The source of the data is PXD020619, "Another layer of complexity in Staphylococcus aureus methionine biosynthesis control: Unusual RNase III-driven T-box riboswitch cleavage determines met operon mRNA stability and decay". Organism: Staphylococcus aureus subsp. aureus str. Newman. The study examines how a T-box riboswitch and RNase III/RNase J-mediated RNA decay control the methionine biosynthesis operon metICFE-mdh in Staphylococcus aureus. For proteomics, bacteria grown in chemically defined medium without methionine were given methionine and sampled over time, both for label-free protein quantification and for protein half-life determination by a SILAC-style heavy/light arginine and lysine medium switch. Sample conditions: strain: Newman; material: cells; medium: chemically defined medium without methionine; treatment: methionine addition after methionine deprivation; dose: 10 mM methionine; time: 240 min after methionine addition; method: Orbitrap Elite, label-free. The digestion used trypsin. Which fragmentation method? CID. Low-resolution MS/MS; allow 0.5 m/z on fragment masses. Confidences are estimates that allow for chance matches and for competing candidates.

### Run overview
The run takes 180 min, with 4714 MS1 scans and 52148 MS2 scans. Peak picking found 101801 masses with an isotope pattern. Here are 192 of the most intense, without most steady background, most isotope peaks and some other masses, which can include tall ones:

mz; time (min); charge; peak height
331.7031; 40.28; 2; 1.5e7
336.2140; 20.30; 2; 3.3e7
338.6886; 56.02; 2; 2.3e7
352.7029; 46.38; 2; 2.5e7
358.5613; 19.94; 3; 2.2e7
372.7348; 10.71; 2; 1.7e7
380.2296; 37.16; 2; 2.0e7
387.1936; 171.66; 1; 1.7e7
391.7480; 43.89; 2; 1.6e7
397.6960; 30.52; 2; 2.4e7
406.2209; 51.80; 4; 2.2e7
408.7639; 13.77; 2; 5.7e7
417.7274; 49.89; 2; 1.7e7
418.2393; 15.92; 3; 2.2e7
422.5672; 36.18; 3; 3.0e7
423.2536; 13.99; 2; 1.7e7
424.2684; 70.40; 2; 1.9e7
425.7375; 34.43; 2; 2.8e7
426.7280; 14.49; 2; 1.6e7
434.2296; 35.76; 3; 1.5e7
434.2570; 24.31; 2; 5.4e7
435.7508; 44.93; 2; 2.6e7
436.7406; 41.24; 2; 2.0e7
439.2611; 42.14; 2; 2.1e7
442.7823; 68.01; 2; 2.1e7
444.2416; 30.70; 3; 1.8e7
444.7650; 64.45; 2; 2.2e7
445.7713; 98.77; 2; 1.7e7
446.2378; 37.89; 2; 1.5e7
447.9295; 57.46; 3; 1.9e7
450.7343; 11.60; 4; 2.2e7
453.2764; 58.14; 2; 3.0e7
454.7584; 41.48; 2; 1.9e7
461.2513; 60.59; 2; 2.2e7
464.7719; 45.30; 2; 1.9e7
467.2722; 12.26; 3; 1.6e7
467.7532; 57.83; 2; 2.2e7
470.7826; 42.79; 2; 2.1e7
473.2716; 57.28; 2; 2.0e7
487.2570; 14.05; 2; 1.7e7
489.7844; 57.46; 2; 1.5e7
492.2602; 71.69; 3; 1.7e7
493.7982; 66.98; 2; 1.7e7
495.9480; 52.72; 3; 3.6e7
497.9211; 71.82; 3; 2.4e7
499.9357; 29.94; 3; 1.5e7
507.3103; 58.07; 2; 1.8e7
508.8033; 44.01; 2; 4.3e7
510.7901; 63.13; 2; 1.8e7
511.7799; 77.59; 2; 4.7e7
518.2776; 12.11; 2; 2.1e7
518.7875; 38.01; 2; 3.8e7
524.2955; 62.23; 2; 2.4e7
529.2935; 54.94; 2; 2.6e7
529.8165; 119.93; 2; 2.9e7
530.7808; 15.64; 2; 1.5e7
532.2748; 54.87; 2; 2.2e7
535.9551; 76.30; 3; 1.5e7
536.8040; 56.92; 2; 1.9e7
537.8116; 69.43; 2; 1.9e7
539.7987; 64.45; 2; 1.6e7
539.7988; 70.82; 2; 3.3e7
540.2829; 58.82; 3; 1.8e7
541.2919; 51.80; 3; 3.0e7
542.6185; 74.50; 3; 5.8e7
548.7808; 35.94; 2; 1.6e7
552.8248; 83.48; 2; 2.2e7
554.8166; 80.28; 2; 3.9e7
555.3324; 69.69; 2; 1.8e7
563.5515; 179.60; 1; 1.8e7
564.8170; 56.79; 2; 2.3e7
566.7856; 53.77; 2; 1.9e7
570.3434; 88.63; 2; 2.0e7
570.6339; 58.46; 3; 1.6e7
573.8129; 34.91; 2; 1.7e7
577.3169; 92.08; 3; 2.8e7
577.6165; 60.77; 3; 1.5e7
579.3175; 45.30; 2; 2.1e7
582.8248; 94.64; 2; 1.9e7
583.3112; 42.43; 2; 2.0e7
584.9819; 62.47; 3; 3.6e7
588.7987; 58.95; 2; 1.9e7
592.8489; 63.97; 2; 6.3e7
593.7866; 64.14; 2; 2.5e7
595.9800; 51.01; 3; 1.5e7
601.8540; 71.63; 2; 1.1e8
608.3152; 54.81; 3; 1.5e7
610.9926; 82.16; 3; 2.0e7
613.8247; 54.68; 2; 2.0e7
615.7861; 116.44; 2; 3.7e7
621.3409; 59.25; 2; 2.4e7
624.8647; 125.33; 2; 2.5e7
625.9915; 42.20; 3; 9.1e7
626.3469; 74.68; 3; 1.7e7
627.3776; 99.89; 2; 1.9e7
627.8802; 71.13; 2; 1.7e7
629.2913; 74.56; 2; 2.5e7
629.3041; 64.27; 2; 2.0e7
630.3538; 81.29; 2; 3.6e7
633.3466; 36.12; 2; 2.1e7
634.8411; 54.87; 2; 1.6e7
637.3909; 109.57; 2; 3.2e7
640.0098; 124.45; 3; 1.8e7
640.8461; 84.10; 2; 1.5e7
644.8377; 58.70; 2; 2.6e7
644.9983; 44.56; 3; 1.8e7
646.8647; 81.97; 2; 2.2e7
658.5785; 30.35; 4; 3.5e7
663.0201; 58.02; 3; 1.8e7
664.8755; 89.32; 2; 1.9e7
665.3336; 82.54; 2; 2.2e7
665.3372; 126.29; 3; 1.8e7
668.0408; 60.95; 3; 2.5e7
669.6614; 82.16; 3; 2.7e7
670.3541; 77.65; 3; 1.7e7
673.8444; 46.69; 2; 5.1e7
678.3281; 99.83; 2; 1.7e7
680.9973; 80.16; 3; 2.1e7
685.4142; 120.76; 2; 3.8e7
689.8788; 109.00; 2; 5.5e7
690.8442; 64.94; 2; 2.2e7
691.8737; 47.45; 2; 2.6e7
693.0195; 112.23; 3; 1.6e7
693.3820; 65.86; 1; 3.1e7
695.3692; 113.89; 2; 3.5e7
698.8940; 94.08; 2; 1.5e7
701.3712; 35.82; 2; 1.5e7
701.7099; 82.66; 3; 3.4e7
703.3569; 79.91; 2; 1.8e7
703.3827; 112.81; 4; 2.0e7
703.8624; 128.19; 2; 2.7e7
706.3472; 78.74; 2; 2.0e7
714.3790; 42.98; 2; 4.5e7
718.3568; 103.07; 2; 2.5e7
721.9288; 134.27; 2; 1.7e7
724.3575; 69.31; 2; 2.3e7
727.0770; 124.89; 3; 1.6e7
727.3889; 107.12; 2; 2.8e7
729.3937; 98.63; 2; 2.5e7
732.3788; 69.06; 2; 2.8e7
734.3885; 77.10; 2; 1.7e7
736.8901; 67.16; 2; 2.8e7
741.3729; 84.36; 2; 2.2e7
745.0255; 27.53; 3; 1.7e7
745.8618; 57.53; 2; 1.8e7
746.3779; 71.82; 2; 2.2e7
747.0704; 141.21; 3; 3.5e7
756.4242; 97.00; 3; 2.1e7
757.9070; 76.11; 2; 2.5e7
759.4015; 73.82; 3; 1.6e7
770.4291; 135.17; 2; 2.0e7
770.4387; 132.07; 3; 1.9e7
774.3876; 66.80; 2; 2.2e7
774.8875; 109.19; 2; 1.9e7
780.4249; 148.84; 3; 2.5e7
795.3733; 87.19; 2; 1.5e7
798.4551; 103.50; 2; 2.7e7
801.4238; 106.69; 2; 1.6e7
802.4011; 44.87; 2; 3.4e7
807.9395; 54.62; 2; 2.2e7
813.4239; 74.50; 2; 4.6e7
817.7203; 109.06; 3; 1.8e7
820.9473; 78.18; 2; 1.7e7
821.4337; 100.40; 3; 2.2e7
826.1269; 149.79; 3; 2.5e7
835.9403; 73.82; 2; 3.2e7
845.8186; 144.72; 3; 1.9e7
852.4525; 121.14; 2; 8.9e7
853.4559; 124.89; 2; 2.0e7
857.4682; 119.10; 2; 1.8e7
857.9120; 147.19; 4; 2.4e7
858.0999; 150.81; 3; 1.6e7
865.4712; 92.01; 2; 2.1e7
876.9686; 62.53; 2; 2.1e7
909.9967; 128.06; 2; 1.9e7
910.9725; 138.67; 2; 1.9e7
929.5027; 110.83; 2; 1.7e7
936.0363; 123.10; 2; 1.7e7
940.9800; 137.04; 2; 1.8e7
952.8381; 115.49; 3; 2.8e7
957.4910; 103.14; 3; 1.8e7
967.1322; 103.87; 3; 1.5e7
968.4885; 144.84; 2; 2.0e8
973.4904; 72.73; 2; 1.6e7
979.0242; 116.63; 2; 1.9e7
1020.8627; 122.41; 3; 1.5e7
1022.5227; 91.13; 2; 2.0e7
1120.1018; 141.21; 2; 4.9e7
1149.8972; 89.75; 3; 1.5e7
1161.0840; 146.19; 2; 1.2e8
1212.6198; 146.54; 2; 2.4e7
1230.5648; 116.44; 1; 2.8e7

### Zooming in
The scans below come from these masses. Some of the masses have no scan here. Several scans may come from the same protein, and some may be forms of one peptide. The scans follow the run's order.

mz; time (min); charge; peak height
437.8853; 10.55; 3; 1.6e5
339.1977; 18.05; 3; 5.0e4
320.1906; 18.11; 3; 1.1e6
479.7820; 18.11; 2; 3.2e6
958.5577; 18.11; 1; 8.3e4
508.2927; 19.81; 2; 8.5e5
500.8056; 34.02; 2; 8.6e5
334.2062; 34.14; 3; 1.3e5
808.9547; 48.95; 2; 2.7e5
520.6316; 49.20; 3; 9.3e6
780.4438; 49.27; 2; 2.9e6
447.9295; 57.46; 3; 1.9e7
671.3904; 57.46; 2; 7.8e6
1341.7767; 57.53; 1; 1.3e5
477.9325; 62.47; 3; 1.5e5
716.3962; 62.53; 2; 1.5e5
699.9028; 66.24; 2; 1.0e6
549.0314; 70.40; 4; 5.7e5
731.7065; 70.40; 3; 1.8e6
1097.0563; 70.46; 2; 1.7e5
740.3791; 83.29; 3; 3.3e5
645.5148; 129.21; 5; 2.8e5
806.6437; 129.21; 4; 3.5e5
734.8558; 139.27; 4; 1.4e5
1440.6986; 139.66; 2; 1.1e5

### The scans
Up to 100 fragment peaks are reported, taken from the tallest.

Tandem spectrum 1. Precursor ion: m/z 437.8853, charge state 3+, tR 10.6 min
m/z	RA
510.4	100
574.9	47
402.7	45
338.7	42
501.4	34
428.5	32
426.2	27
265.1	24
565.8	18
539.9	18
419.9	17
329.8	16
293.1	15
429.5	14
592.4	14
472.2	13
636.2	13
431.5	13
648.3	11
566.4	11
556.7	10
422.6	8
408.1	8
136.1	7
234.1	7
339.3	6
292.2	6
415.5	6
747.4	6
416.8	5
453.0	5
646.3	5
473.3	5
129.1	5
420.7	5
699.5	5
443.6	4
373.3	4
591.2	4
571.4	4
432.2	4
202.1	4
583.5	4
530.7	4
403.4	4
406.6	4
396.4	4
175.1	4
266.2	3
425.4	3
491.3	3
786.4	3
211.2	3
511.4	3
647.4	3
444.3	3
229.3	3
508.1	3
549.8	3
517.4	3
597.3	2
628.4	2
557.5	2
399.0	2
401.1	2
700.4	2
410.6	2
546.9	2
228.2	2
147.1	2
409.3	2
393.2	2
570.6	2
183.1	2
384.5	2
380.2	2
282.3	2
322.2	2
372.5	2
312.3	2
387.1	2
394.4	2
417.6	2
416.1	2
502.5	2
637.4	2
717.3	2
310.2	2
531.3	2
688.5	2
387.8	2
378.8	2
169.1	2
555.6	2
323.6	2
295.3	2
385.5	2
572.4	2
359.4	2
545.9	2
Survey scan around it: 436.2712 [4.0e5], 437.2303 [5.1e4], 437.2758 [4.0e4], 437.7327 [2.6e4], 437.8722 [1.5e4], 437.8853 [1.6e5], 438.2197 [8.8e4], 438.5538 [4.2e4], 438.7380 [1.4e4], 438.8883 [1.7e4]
First choice: YEDLDGKKESK (prob. 99%)
Source protein: Phosphoglycerate kinase (pgk, A6QF82)
Ion assignments:
* 147.1 = y1
* 234.1 = y2
* 491.3 = y4
* 338.7 = y6^2+
* 510.4 = y9^2+
* 574.9 = y10^2+
* 293.1 = b2
* 408.1 = b3
* 636.2 = b5
* 539.9 = b9^2+
* 329.8 = y6-H2O^2+
* 501.4 = y9-H2O^2+
* 565.8 = y10-H2O^2+
* 265.1 = a2
* 402.7 = b7-H2O^2+ or b7-NH3^2+
* 409.3 = b3 iso1
* 637.4 = b5 iso1

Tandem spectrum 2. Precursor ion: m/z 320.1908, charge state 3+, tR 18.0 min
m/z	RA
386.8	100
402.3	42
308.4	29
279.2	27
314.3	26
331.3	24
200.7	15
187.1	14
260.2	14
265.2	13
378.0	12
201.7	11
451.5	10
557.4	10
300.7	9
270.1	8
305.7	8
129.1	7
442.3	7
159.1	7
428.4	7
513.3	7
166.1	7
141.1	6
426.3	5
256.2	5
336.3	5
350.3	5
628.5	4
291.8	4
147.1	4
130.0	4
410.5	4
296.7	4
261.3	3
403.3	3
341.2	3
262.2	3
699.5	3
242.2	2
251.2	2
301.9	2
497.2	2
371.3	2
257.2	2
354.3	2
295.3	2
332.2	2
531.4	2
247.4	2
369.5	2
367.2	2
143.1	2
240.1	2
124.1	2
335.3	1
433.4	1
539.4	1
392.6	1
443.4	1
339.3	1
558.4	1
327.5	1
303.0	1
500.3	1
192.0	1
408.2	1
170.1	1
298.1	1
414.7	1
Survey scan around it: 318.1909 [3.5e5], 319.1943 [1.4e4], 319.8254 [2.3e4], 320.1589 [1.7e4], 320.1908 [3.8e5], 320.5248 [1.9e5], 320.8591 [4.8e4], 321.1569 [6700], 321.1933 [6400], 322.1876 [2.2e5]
First choice: GEKLEAAIK (prob. 99%)
Source protein: Phosphoglycerate kinase (pgk, A6QF82)
Ion assignments:
* 147.1 = y1
* 260.2 = y2
* 331.3 = y3
* 166.1 = y3^2+
* 402.3 = y4
* 386.8 = y7^2+
* 451.5 = y8^2+
* 187.1 = b2
* 428.4 = b4
* 557.4 = b5
* 279.2 = b5^2+
* 628.5 = b6
* 699.5 = b7
* 350.3 = b7^2+
* 129.1 = y1-H2O
* 242.2 = y2-H2O
* 513.3 = y5-H2O
* 378.0 = y7-H2O^2+
* 159.1 = a2
* 403.3 = y4 iso1
* 558.4 = b5 iso1

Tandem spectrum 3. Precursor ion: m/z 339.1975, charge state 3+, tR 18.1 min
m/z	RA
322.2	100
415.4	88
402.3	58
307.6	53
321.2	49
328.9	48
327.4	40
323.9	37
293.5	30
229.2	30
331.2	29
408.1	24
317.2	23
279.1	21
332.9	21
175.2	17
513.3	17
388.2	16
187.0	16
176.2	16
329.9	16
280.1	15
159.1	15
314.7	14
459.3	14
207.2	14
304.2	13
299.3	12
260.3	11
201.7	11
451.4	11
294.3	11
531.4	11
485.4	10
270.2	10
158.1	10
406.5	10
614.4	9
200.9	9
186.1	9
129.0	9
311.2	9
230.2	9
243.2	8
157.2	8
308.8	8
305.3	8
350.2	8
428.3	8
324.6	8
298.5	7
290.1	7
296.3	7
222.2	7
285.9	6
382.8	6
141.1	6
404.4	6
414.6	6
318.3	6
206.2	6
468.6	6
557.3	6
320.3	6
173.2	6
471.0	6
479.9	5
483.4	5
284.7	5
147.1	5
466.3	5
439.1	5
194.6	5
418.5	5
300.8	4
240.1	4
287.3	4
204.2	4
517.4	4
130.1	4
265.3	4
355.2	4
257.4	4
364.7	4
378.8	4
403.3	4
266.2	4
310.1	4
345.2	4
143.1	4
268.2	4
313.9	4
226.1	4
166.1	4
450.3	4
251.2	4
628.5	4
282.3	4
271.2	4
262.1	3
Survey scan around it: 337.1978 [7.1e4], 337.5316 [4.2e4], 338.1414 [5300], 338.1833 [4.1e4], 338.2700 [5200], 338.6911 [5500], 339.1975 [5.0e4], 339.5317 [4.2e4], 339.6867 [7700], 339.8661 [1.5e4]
Relative to scan 2, the neutral mass is about 57.02 Da heavier. The peaks in common include that scan's b2, y1, y2, y3 and y4. Shifted by that mass, divided by the ion's charge: scan 2's b5 to 614.4, b5^2+ to 307.6, y7^2+ to 415.4.
First choice: GEK(cam)LEAAIK (prob. 60%) / GEKLEAAIK(cam) (prob. 5%)
Source protein: Phosphoglycerate kinase (pgk, A6QF82), if the peptide is right
Ion assignments (top candidate):
* 147.1 = y1
* 260.3 = y2
* 331.2 = y3
* 402.3 = y4
* 201.7 = y4^2+
* 531.4 = y5
* 415.4 = y7^2+
* 187.0 = b2
* 614.4 = b5
* 307.6 = b5^2+
* 129.0 = y1-H2O
* 159.1 = a2
* 243.2 = b4^2+ or y2-NH3
* 403.3 = y4 iso1

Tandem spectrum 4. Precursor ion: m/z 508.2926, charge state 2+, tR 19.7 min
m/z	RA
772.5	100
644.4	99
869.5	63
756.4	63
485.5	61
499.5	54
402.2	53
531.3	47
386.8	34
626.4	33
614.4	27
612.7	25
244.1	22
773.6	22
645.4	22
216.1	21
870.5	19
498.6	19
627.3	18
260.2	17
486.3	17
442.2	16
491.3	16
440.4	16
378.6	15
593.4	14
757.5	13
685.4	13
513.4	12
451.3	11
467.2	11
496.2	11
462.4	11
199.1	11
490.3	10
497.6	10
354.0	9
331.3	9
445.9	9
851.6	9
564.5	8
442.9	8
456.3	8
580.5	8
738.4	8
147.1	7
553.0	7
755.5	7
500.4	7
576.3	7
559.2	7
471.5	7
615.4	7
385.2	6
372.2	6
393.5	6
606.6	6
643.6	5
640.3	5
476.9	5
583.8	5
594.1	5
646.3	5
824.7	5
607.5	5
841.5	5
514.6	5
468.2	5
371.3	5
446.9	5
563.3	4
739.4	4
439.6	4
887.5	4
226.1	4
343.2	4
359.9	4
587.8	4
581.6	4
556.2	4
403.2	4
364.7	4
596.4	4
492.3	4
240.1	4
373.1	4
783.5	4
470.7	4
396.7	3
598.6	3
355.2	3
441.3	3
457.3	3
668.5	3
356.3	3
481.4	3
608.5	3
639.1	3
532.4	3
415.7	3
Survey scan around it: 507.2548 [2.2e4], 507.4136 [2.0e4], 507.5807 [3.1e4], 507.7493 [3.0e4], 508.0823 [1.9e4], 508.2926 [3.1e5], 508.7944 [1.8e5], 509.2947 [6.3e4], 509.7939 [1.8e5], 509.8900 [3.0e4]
Against scan 2, the neutral mass is about 57.02 Da heavier. Recurring here: that scan's y1, y2, y3, y4, y7^2+ and y8^2+. Moved by the same mass: that scan's b2 to 244.1, b5 to 614.4, b6 to 685.4, b7 to 756.4.
First choice: (cam)-GEKLEAAIK (prob. 85%)
Source protein: Phosphoglycerate kinase (pgk, A6QF82)
Ion assignments:
* 147.1 = y1
* 260.2 = y2
* 331.3 = y3
* 402.2 = y4
* 531.3 = y5
* 644.4 = y6
* 772.5 = y7
* 386.8 = y7^2+
* 451.3 = y8^2+
* 244.1 = b2
* 372.2 = b3
* 614.4 = b5
* 685.4 = b6
* 756.4 = b7
* 869.5 = b8
* 385.2 = y4-NH3
* 226.1 = b2-H2O
* 467.2 = b4-H2O
* 738.4 = b7-H2O
* 216.1 = a2
* 499.5 = p-H2O^2+
* 403.2 = y4 iso1
* 468.2 = b4-H2O iso1
* 532.4 = y5 iso1
* 615.4 = b5 iso1
* 645.4 = y6 iso1
* 757.5 = b7 iso1
* 773.6 = y7 iso1
* 870.5 = b8 iso1

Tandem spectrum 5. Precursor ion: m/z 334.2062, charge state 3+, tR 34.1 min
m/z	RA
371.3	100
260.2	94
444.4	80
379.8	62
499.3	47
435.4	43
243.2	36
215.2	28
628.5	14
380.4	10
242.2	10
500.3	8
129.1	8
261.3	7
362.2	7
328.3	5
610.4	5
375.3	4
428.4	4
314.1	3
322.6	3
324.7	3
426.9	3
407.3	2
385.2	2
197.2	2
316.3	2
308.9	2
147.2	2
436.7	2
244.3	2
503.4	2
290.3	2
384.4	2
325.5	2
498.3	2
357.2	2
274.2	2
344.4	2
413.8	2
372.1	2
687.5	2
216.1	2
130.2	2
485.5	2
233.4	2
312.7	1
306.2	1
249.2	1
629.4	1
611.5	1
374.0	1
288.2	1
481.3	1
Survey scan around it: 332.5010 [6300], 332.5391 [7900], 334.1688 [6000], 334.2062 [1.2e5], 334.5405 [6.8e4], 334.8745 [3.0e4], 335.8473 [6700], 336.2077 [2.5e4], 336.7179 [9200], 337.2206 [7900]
First choice: LEAAIKDLK (prob. 99%)
Source protein: Phosphoglycerate kinase (pgk, A6QF82)
Ion assignments:
* 147.2 = y1
* 260.2 = y2
* 375.3 = y3
* 503.4 = y4
* 308.9 = y5^2+
* 379.8 = y7^2+
* 444.4 = y8^2+
* 243.2 = b2
* 385.2 = b4
* 371.3 = b7^2+
* 129.1 = y1-H2O
* 242.2 = y2-H2O
* 435.4 = y8-H2O^2+
* 362.2 = b7-H2O^2+
* 215.2 = a2

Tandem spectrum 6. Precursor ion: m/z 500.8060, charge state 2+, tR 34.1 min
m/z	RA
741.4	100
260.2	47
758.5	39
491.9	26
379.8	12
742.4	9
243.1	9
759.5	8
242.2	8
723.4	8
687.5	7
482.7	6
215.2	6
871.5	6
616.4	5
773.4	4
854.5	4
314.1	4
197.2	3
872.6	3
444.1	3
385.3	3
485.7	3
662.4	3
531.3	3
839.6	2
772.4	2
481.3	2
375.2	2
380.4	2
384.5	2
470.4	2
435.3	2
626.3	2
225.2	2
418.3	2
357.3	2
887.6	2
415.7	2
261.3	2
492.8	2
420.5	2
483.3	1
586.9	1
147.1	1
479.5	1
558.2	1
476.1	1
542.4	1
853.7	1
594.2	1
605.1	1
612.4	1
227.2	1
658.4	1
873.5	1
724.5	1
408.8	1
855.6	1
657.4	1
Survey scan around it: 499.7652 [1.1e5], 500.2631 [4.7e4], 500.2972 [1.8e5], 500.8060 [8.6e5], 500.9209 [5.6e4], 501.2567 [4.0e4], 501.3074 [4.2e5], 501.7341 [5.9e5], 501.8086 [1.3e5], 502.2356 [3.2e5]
The same neutral mass as scan 5, in a different charge state and at about the same time. The peaks in common include scan 5's b2, b4, y2, y3 and y7^2+.
First choice: LEAAIKDLK (prob. 99%)
Source protein: Phosphoglycerate kinase (pgk, A6QF82)
Ion assignments:
* 260.2 = y2
* 375.2 = y3
* 616.4 = y5
* 687.5 = y6
* 758.5 = y7
* 379.8 = y7^2+
* 243.1 = b2
* 314.1 = b3
* 385.3 = b4
* 741.4 = b7
* 854.5 = b8
* 242.2 = y2-H2O
* 481.3 = b5-NH3
* 723.4 = b7-H2O
* 215.2 = a2
* 491.9 = p-H2O^2+
* 724.5 = b7-H2O iso1
* 742.4 = b7 iso1
* 759.5 = y7 iso1
* 855.6 = b8 iso1

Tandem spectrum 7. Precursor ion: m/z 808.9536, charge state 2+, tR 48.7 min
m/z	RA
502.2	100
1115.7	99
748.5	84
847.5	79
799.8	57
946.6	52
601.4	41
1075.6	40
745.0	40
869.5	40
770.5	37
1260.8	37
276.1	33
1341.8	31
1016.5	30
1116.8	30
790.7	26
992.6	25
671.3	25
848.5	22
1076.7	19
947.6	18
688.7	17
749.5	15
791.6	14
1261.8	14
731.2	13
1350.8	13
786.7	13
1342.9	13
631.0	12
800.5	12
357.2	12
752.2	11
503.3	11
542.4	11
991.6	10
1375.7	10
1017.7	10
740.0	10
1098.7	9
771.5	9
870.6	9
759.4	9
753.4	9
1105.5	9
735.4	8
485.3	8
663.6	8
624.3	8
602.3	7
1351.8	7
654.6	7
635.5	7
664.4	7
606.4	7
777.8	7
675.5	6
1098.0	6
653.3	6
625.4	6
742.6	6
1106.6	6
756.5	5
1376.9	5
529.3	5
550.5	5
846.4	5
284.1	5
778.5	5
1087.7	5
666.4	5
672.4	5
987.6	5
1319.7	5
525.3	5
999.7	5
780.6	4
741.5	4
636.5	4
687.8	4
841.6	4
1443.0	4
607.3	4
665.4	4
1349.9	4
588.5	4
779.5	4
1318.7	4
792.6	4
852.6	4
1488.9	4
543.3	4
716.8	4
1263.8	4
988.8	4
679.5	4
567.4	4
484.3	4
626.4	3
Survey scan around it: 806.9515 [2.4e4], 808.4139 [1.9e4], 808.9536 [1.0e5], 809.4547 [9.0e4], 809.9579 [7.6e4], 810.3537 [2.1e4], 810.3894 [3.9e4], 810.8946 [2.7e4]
First choice: KLDK(cam)EVVFVPETR (prob. 75%)
Source protein: Phosphoglycerate kinase (pgk, A6QF82), if the peptide is right
Ion assignments:
* 276.1 = y2
* 502.2 = y4
* 601.4 = y5
* 748.5 = y6
* 847.5 = y7
* 946.6 = y8
* 1075.6 = y9
* 1260.8 = y10
* 631.0 = y10^2+
* 1375.7 = y11
* 688.7 = y11^2+
* 1488.9 = y12
* 745.0 = y12^2+
* 357.2 = b3
* 542.4 = b4
* 671.3 = b5
* 770.5 = b6
* 869.5 = b7
* 1016.5 = b8
* 1115.7 = b9
* 1341.8 = b11
* 1443.0 = b12
* 484.3 = y4-H2O
* 485.3 = y4-NH3
* 525.3 = b4-NH3
* 753.4 = b6-NH3
* 1098.7 = b9-NH3
* 1087.7 = a9
* 799.8 = p-H2O^2+
* 503.3 = y4 iso1
* 543.3 = b4 iso1
* 602.3 = y5 iso1
* 672.4 = b5 iso1
* 749.5 = y6 iso1
* 771.5 = b6 iso1
* 848.5 = y7 iso1
* 870.6 = b7 iso1
* 947.6 = y8 iso1
* 1017.7 = b8 iso1
* 1076.7 = y9 iso1
* 1116.8 = b9 iso1
* 1261.8 = y10 iso1
* 1342.9 = b11 iso1
* 1376.9 = y11 iso1

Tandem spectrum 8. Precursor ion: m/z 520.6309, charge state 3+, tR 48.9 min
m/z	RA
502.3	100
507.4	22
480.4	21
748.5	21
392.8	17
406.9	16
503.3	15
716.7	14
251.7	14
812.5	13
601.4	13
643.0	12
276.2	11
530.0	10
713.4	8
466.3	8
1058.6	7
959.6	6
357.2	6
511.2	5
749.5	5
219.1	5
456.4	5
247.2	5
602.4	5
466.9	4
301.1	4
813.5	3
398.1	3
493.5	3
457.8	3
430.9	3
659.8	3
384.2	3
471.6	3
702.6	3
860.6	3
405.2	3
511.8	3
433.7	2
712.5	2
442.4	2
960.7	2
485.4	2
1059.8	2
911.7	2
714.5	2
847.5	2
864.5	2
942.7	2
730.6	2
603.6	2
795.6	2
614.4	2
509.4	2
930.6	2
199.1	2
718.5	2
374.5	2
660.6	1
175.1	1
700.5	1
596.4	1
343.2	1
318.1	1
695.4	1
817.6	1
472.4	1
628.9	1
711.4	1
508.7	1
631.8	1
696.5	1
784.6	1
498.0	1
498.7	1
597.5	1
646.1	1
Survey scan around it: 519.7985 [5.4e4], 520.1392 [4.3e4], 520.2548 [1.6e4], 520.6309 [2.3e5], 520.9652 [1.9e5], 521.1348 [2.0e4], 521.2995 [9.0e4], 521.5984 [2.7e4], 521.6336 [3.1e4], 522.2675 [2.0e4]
First choice: KLDKEVVFVPETR (prob. 99%)
Source protein: Phosphoglycerate kinase (pgk, A6QF82)
Ion assignments:
* 276.2 = y2
* 405.2 = y3
* 502.3 = y4
* 251.7 = y4^2+
* 601.4 = y5
* 748.5 = y6
* 847.5 = y7
* 659.8 = y11^2+
* 716.7 = y12^2+
* 485.4 = b4
* 713.4 = b6
* 812.5 = b7
* 406.9 = b7^2+
* 959.6 = b8
* 480.4 = b8^2+
* 1058.6 = b9
* 530.0 = b9^2+
* 643.0 = b11^2+
* 503.3 = y4 iso1
* 714.5 = b6 iso1
* 749.5 = y6 iso1
* 813.5 = b7 iso1
* 960.7 = b8 iso1
* 1059.8 = b9 iso1

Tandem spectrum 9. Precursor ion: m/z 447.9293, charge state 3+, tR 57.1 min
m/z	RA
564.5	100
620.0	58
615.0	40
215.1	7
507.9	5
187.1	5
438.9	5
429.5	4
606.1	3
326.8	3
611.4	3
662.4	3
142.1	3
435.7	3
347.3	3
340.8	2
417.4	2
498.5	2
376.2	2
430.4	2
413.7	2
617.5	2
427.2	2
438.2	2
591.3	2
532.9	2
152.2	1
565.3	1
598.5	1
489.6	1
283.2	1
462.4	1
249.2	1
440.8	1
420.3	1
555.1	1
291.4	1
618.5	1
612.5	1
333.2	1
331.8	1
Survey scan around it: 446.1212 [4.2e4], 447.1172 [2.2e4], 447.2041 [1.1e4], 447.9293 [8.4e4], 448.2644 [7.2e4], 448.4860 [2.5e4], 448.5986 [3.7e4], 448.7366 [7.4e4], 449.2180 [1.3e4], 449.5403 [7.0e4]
First choice: LTLRPVAEDLSK (prob. 99%)
Source protein: Phosphoglycerate kinase (pgk, A6QF82)
Ion assignments:
* 347.3 = y3
* 662.4 = y6
* 507.9 = y9^2+
* 564.5 = y10^2+
* 615.0 = y11^2+
* 215.1 = b2
* 340.8 = b6^2+
* 376.2 = b7^2+
* 498.5 = b9^2+
* 187.1 = a2

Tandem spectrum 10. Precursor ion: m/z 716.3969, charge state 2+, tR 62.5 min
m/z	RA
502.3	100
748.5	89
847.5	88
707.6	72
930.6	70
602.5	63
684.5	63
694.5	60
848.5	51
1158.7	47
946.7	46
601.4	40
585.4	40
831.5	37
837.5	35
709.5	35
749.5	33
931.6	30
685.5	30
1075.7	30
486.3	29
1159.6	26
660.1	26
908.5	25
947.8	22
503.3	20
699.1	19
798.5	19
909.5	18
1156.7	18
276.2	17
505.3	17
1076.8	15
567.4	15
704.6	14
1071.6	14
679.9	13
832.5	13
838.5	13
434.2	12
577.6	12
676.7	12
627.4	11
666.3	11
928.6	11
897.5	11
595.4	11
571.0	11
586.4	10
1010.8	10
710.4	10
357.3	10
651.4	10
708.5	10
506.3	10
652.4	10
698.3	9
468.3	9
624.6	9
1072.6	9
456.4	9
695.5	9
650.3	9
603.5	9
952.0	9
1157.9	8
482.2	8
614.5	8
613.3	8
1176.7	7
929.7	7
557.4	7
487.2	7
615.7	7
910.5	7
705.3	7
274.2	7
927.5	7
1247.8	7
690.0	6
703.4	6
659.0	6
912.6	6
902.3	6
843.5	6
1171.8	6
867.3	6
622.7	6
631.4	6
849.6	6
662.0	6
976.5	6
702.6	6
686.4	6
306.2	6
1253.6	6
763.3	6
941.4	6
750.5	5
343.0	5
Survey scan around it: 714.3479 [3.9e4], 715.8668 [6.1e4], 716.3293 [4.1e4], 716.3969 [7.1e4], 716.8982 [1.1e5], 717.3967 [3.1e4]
Against scan 8, this peptide measures about 128.09 Da lighter. The peaks in common include that scan's y2, y4, y5, y6, y7 and y11^2+. Shifted by that mass: that scan's b4 to 357.3 (b3 here), b6 to 585.4 (b5 here), b7 to 684.5 (b6 here), b8 to 831.5 (b7 here), b9 to 930.6 (b8 here).
First choice: LDKEVVFVPETR (prob. 99%)
Source protein: Phosphoglycerate kinase (pgk, A6QF82)
Ion assignments:
* 276.2 = y2
* 502.3 = y4
* 601.4 = y5
* 748.5 = y6
* 847.5 = y7
* 946.7 = y8
* 1075.7 = y9
* 602.5 = y10^2+
* 660.1 = y11^2+
* 357.3 = b3
* 486.3 = b4
* 585.4 = b5
* 684.5 = b6
* 831.5 = b7
* 930.6 = b8
* 1156.7 = b10
* 928.6 = y8-H2O
* 468.3 = b4-H2O
* 567.4 = b5-H2O
* 912.6 = b8-H2O
* 557.4 = a5
* 707.6 = p-H2O^2+
* 487.2 = b4 iso1
* 503.3 = y4 iso1
* 586.4 = b5 iso1
* 685.5 = b6 iso1
* 749.5 = y6 iso1
* 832.5 = b7 iso1
* 848.5 = y7 iso1
* 929.7 = y8-H2O iso1
* 931.6 = b8 iso1
* 947.8 = y8 iso1
* 1076.8 = y9 iso1
* 1157.9 = b10 iso1

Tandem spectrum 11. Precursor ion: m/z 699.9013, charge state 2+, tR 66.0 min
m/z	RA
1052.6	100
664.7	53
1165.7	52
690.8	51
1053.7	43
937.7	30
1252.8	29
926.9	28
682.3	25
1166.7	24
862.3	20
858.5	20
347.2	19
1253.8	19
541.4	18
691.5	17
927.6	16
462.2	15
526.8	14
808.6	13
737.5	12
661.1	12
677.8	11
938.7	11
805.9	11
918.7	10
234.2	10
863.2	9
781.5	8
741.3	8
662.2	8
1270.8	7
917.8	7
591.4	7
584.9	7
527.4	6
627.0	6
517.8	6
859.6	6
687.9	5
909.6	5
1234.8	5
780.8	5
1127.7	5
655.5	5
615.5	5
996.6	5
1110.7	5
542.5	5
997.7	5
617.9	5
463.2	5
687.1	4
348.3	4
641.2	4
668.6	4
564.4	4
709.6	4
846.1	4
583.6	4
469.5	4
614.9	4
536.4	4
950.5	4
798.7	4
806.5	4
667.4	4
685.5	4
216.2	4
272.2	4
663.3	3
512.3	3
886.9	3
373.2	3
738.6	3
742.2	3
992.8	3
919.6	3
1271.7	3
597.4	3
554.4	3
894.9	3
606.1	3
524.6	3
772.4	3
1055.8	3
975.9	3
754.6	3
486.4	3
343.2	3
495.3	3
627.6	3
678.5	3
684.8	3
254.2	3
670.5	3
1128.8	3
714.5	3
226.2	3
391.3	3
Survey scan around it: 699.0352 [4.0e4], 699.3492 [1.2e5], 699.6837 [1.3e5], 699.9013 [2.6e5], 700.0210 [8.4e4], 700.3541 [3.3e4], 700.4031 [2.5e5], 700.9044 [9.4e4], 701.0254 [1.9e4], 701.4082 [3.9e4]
Against scan 9, this peptide measures about 57.02 Da heavier. Shared peaks include scan 9's y3. Shifted by that mass, divided by the ion's charge: scan 9's b2 to 272.2, b9^2+ to 526.8.
First choice: (cam)-LTLRPVAEDLSK (prob. 85%)
Source protein: Phosphoglycerate kinase (pgk, A6QF82)
Ion assignments:
* 234.2 = y2
* 347.2 = y3
* 462.2 = y4
* 591.4 = y5
* 858.5 = y8
* 1127.7 = y10
* 272.2 = b2
* 541.4 = b4
* 737.5 = b6
* 808.6 = b7
* 937.7 = b8
* 1052.6 = b9
* 526.8 = b9^2+
* 1165.7 = b10
* 1252.8 = b11
* 216.2 = y2-H2O
* 996.6 = y9-H2O
* 1110.7 = y10-NH3
* 254.2 = b2-H2O
* 909.6 = a8
* 690.8 = p-H2O^2+
* 463.2 = y4 iso1
* 542.5 = b4 iso1
* 738.6 = b6 iso1
* 859.6 = y8 iso1
* 938.7 = b8 iso1
* 1053.7 = b9 iso1
* 1128.8 = y10 iso1
* 1166.7 = b10 iso1
* 1253.8 = b11 iso1

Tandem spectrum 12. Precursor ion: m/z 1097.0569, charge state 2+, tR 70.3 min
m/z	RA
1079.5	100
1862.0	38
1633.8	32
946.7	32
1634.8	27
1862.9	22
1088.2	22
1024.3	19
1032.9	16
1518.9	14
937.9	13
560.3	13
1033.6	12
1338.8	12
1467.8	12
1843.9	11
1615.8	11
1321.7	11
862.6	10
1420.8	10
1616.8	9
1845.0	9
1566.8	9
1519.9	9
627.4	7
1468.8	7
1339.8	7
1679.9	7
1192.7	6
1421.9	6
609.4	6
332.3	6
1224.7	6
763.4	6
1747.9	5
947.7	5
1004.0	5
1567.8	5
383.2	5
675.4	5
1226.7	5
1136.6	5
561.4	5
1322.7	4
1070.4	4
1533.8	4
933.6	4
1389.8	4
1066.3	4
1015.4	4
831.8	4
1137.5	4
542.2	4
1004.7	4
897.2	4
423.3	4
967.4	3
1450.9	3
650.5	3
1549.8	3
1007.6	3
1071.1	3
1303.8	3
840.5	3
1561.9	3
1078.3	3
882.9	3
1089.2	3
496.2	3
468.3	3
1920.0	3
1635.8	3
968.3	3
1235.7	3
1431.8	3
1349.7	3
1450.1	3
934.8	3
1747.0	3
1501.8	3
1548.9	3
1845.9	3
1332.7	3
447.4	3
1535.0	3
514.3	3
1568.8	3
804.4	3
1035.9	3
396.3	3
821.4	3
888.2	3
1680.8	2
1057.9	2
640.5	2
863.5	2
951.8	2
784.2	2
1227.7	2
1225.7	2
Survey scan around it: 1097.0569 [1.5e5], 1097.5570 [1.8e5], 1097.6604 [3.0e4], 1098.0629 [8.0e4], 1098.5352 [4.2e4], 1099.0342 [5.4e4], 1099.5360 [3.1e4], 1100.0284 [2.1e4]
First choice: EGDVLLVENTRYEDLDGKK (prob. 99%)
Source protein: Phosphoglycerate kinase (pgk, A6QF82)
Ion assignments:
* 332.3 = y3
* 447.4 = y4
* 560.3 = y5
* 675.4 = y6
* 804.4 = y7
* 967.4 = y8
* 1224.7 = y10
* 1338.8 = y11
* 1467.8 = y12
* 1566.8 = y13
* 1679.9 = y14
* 840.5 = y14^2+
* 897.2 = y15^2+
* 946.7 = y16^2+
* 1032.9 = y18^2+
* 514.3 = b5
* 627.4 = b6
* 1226.7 = b11
* 1389.8 = b12
* 1518.9 = b13
* 1633.8 = b14
* 1747.0 = b15
* 1862.0 = b16
* 1321.7 = y11-NH3
* 1548.9 = y13-H2O
* 1549.8 = y13-NH3
* 383.2 = b4-H2O
* 609.4 = b6-H2O
* 1501.8 = b13-NH3
* 1615.8 = b14-H2O
* 1843.9 = b16-H2O
* 1088.2 = p-H2O^2+
* 561.4 = y5 iso1
* 1225.7 = y10 iso1
* 1227.7 = b11 iso1
* 1322.7 = y11-NH3 iso1
* 1339.8 = y11 iso1
* 1468.8 = y12 iso1
* 1519.9 = b13 iso1
* 1567.8 = y13 iso1
* 1616.8 = b14-H2O iso1
* 1634.8 = b14 iso1
* 1680.8 = y14 iso1
* 1862.9 = b16 iso1

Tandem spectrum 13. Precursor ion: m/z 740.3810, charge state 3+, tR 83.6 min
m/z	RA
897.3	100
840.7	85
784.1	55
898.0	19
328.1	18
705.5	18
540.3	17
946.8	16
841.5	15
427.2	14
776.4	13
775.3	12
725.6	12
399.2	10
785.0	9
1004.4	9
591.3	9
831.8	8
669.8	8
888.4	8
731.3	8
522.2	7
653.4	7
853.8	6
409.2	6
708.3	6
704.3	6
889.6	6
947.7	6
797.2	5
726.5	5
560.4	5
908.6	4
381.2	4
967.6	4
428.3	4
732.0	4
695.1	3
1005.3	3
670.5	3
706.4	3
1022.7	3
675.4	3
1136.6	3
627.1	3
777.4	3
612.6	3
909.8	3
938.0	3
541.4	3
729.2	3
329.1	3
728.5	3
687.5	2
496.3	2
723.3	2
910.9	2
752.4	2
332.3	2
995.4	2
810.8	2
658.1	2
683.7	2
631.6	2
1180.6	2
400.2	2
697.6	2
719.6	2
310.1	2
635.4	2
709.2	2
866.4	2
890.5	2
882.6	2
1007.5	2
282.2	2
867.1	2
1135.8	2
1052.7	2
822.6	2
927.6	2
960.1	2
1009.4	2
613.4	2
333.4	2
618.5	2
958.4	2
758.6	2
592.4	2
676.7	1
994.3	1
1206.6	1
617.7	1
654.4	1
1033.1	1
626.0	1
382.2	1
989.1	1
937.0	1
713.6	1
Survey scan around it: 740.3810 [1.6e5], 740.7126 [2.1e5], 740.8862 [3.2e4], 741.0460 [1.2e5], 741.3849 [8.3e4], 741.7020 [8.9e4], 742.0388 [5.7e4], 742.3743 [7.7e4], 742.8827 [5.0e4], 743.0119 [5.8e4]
Against scan 12, this peptide measures about 26.02 Da heavier. The peaks in common include that scan's y3, y5, y6, y8, y14^2+, y15^2+ and y16^2+. Shifted by that mass: that scan's b5 to 540.3, b6 to 653.4.
First choice: (+26)-EGDVLLVENTRYEDLDGKK (prob. 85%)
Source protein: Phosphoglycerate kinase (pgk, A6QF82)
Ion assignments:
* 332.3 = y3
* 560.4 = y5
* 675.4 = y6
* 967.6 = y8
* 784.1 = y13^2+
* 840.7 = y14^2+
* 897.3 = y15^2+
* 946.8 = y16^2+
* 1004.4 = y17^2+
* 328.1 = b3
* 427.2 = b4
* 540.3 = b5
* 653.4 = b6
* 752.4 = b7
* 725.6 = y12-H2O^2+
* 399.2 = a4
* 669.8 = y11^2+ or y17^3+
* 775.3 = y13-H2O^2+ or y13-NH3^2+
* 831.8 = y14-H2O^2+ or y14-NH3^2+
* 888.4 = y15-NH3^2+ or y15-H2O^2+
* 428.3 = b4 iso1
* 541.4 = b5 iso1
* 654.4 = b6 iso1

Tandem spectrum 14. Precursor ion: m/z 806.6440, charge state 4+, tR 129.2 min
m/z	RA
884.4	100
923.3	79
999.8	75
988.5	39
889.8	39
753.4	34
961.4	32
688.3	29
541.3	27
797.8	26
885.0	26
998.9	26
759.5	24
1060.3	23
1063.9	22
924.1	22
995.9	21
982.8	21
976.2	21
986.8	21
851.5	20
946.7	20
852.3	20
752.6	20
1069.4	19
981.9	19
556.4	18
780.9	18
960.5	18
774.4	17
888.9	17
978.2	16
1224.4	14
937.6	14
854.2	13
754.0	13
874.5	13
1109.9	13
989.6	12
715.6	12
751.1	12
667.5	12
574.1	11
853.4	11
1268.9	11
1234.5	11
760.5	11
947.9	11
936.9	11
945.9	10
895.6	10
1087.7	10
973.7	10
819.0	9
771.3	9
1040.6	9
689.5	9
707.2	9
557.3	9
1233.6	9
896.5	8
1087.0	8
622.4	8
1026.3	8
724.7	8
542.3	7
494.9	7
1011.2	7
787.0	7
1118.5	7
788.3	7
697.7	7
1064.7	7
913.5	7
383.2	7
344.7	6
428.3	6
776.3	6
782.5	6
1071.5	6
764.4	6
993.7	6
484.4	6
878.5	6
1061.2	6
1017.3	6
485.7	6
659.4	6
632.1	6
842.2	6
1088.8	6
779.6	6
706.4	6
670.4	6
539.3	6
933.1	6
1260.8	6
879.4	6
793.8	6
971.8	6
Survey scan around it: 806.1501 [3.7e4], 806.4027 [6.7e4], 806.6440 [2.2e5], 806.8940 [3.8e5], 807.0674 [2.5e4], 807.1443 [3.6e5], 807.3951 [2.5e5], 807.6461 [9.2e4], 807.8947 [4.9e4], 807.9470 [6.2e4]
First choice: ESKNDPELGKYWASLGDVFVNDAFGTAHR (prob. 99%)
Source protein: Phosphoglycerate kinase (pgk, A6QF82)
Ion assignments:
* 383.2 = y3
* 484.4 = y4
* 541.3 = y5
* 688.3 = y6
* 344.7 = y6^2+
* 759.5 = y7
* 874.5 = y8
* 988.5 = y9
* 494.9 = y9^2+
* 1087.7 = y10
* 1234.5 = y11
* 667.5 = y12^2+
* 753.4 = y14^2+
* 981.9 = y18^2+
* 1063.9 = y19^2+
* 771.3 = y21^3+
* 884.4 = y24^3+
* 913.5 = b8
* 945.9 = b17^2+
* 995.9 = b18^2+
* 670.4 = y6-H2O
* 888.9 = y17^2+ or b16^2+
* 1069.4 = b19^2+ or y10-H2O
* 1233.6 = b22^2+ or a11
* 542.3 = y5 iso1
* 689.5 = y6 iso1
* 760.5 = y7 iso1
* 989.6 = y9 iso1
* 1088.8 = y10 iso1

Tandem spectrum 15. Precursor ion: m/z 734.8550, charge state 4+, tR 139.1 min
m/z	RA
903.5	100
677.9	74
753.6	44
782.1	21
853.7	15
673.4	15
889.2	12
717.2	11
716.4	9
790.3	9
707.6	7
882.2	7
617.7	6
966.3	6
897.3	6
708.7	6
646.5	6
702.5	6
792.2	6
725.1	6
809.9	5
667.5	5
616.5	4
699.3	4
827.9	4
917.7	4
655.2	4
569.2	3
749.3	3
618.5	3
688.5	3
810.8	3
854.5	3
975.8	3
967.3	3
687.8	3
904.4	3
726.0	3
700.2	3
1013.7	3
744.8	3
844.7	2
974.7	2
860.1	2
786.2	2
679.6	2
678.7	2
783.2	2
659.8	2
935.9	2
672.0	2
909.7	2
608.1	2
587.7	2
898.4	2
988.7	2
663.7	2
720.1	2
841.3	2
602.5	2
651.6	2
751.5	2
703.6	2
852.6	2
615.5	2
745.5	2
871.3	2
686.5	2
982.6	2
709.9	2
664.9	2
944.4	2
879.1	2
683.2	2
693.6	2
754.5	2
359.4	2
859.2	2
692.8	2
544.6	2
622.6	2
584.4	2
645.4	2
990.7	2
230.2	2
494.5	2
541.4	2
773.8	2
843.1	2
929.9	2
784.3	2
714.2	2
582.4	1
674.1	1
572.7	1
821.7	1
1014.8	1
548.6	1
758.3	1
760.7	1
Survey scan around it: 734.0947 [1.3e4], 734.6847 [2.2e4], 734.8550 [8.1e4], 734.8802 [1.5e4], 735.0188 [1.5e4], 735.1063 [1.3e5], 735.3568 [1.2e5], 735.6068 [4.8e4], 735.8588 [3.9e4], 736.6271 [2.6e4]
First choice: no reliable match

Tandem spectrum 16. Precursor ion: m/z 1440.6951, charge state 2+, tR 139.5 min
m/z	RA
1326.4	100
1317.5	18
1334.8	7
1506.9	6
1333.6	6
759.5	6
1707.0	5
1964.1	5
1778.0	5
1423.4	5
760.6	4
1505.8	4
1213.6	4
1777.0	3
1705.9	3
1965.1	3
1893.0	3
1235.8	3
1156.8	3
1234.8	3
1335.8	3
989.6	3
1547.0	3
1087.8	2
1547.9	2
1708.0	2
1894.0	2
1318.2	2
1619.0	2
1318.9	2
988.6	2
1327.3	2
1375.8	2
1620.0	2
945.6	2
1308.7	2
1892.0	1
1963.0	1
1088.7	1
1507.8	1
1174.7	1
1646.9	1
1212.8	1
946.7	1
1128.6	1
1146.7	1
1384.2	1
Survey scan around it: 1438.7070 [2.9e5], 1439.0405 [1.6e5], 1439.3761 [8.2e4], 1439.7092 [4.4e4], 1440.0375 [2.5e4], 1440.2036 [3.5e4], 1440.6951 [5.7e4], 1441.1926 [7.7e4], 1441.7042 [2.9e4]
First choice: NDPELGKYWASLGDVFVNDAFGTAHR at M+1 (prob. 85%)
Source protein: Phosphoglycerate kinase (pgk, A6QF82)
Ion assignments:
* 759.5 = y7
* 988.6 = y9
* 1087.8 = y10
* 1234.8 = y11
* 1333.6 = y12
* 1505.8 = y14
* 1619.0 = y15
* 1705.9 = y16
* 1777.0 = y17
* 1174.7 = b10
* 1547.0 = b14
* 1892.0 = b17
* 1088.7 = y10 iso1
* 1547.9 = b14 iso1
* 1620.0 = y15 iso1

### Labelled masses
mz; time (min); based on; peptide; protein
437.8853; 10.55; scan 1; YEDLDGKKESK; pgk
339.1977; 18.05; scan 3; GEK(cam)LEAAIK (uncertain); pgk, if the peptide is right
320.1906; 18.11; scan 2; GEKLEAAIK; pgk
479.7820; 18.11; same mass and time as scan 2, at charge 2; GEKLEAAIK; pgk
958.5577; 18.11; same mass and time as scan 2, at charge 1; GEKLEAAIK; pgk
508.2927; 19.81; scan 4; (cam)-GEKLEAAIK; pgk
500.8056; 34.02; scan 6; LEAAIKDLK; pgk
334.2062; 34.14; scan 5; LEAAIKDLK; pgk
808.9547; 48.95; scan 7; KLDK(cam)EVVFVPETR (uncertain); pgk, if the peptide is right
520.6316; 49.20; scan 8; KLDKEVVFVPETR; pgk
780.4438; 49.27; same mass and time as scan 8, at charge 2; KLDKEVVFVPETR; pgk
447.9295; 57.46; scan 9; LTLRPVAEDLSK; pgk
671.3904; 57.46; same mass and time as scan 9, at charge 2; LTLRPVAEDLSK; pgk
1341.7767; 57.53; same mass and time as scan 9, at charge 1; LTLRPVAEDLSK; pgk
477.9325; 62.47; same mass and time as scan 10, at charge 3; LDKEVVFVPETR; pgk
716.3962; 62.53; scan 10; LDKEVVFVPETR; pgk
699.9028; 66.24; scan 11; (cam)-LTLRPVAEDLSK; pgk
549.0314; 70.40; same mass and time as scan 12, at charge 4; EGDVLLVENTRYEDLDGKK; pgk
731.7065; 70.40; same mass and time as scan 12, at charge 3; EGDVLLVENTRYEDLDGKK; pgk
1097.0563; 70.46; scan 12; EGDVLLVENTRYEDLDGKK; pgk
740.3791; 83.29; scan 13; (+26)-EGDVLLVENTRYEDLDGKK; pgk
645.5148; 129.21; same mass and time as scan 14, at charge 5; ESKNDPELGKYWASLGDVFVNDAFGTAHR; pgk
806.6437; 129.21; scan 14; ESKNDPELGKYWASLGDVFVNDAFGTAHR; pgk
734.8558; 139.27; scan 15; no label; -
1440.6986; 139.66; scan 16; NDPELGKYWASLGDVFVNDAFGTAHR at M+1; pgk

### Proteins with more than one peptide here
- Scans 1, 2, 4, 5, 6, 8, 9, 10, 11, 12, 13, 14 and 16: 9 peptides of Phosphoglycerate kinase (pgk, A6QF82). These scans cover residues 72-156 of its 396 residues. Scans 3 and 7 may belong here too.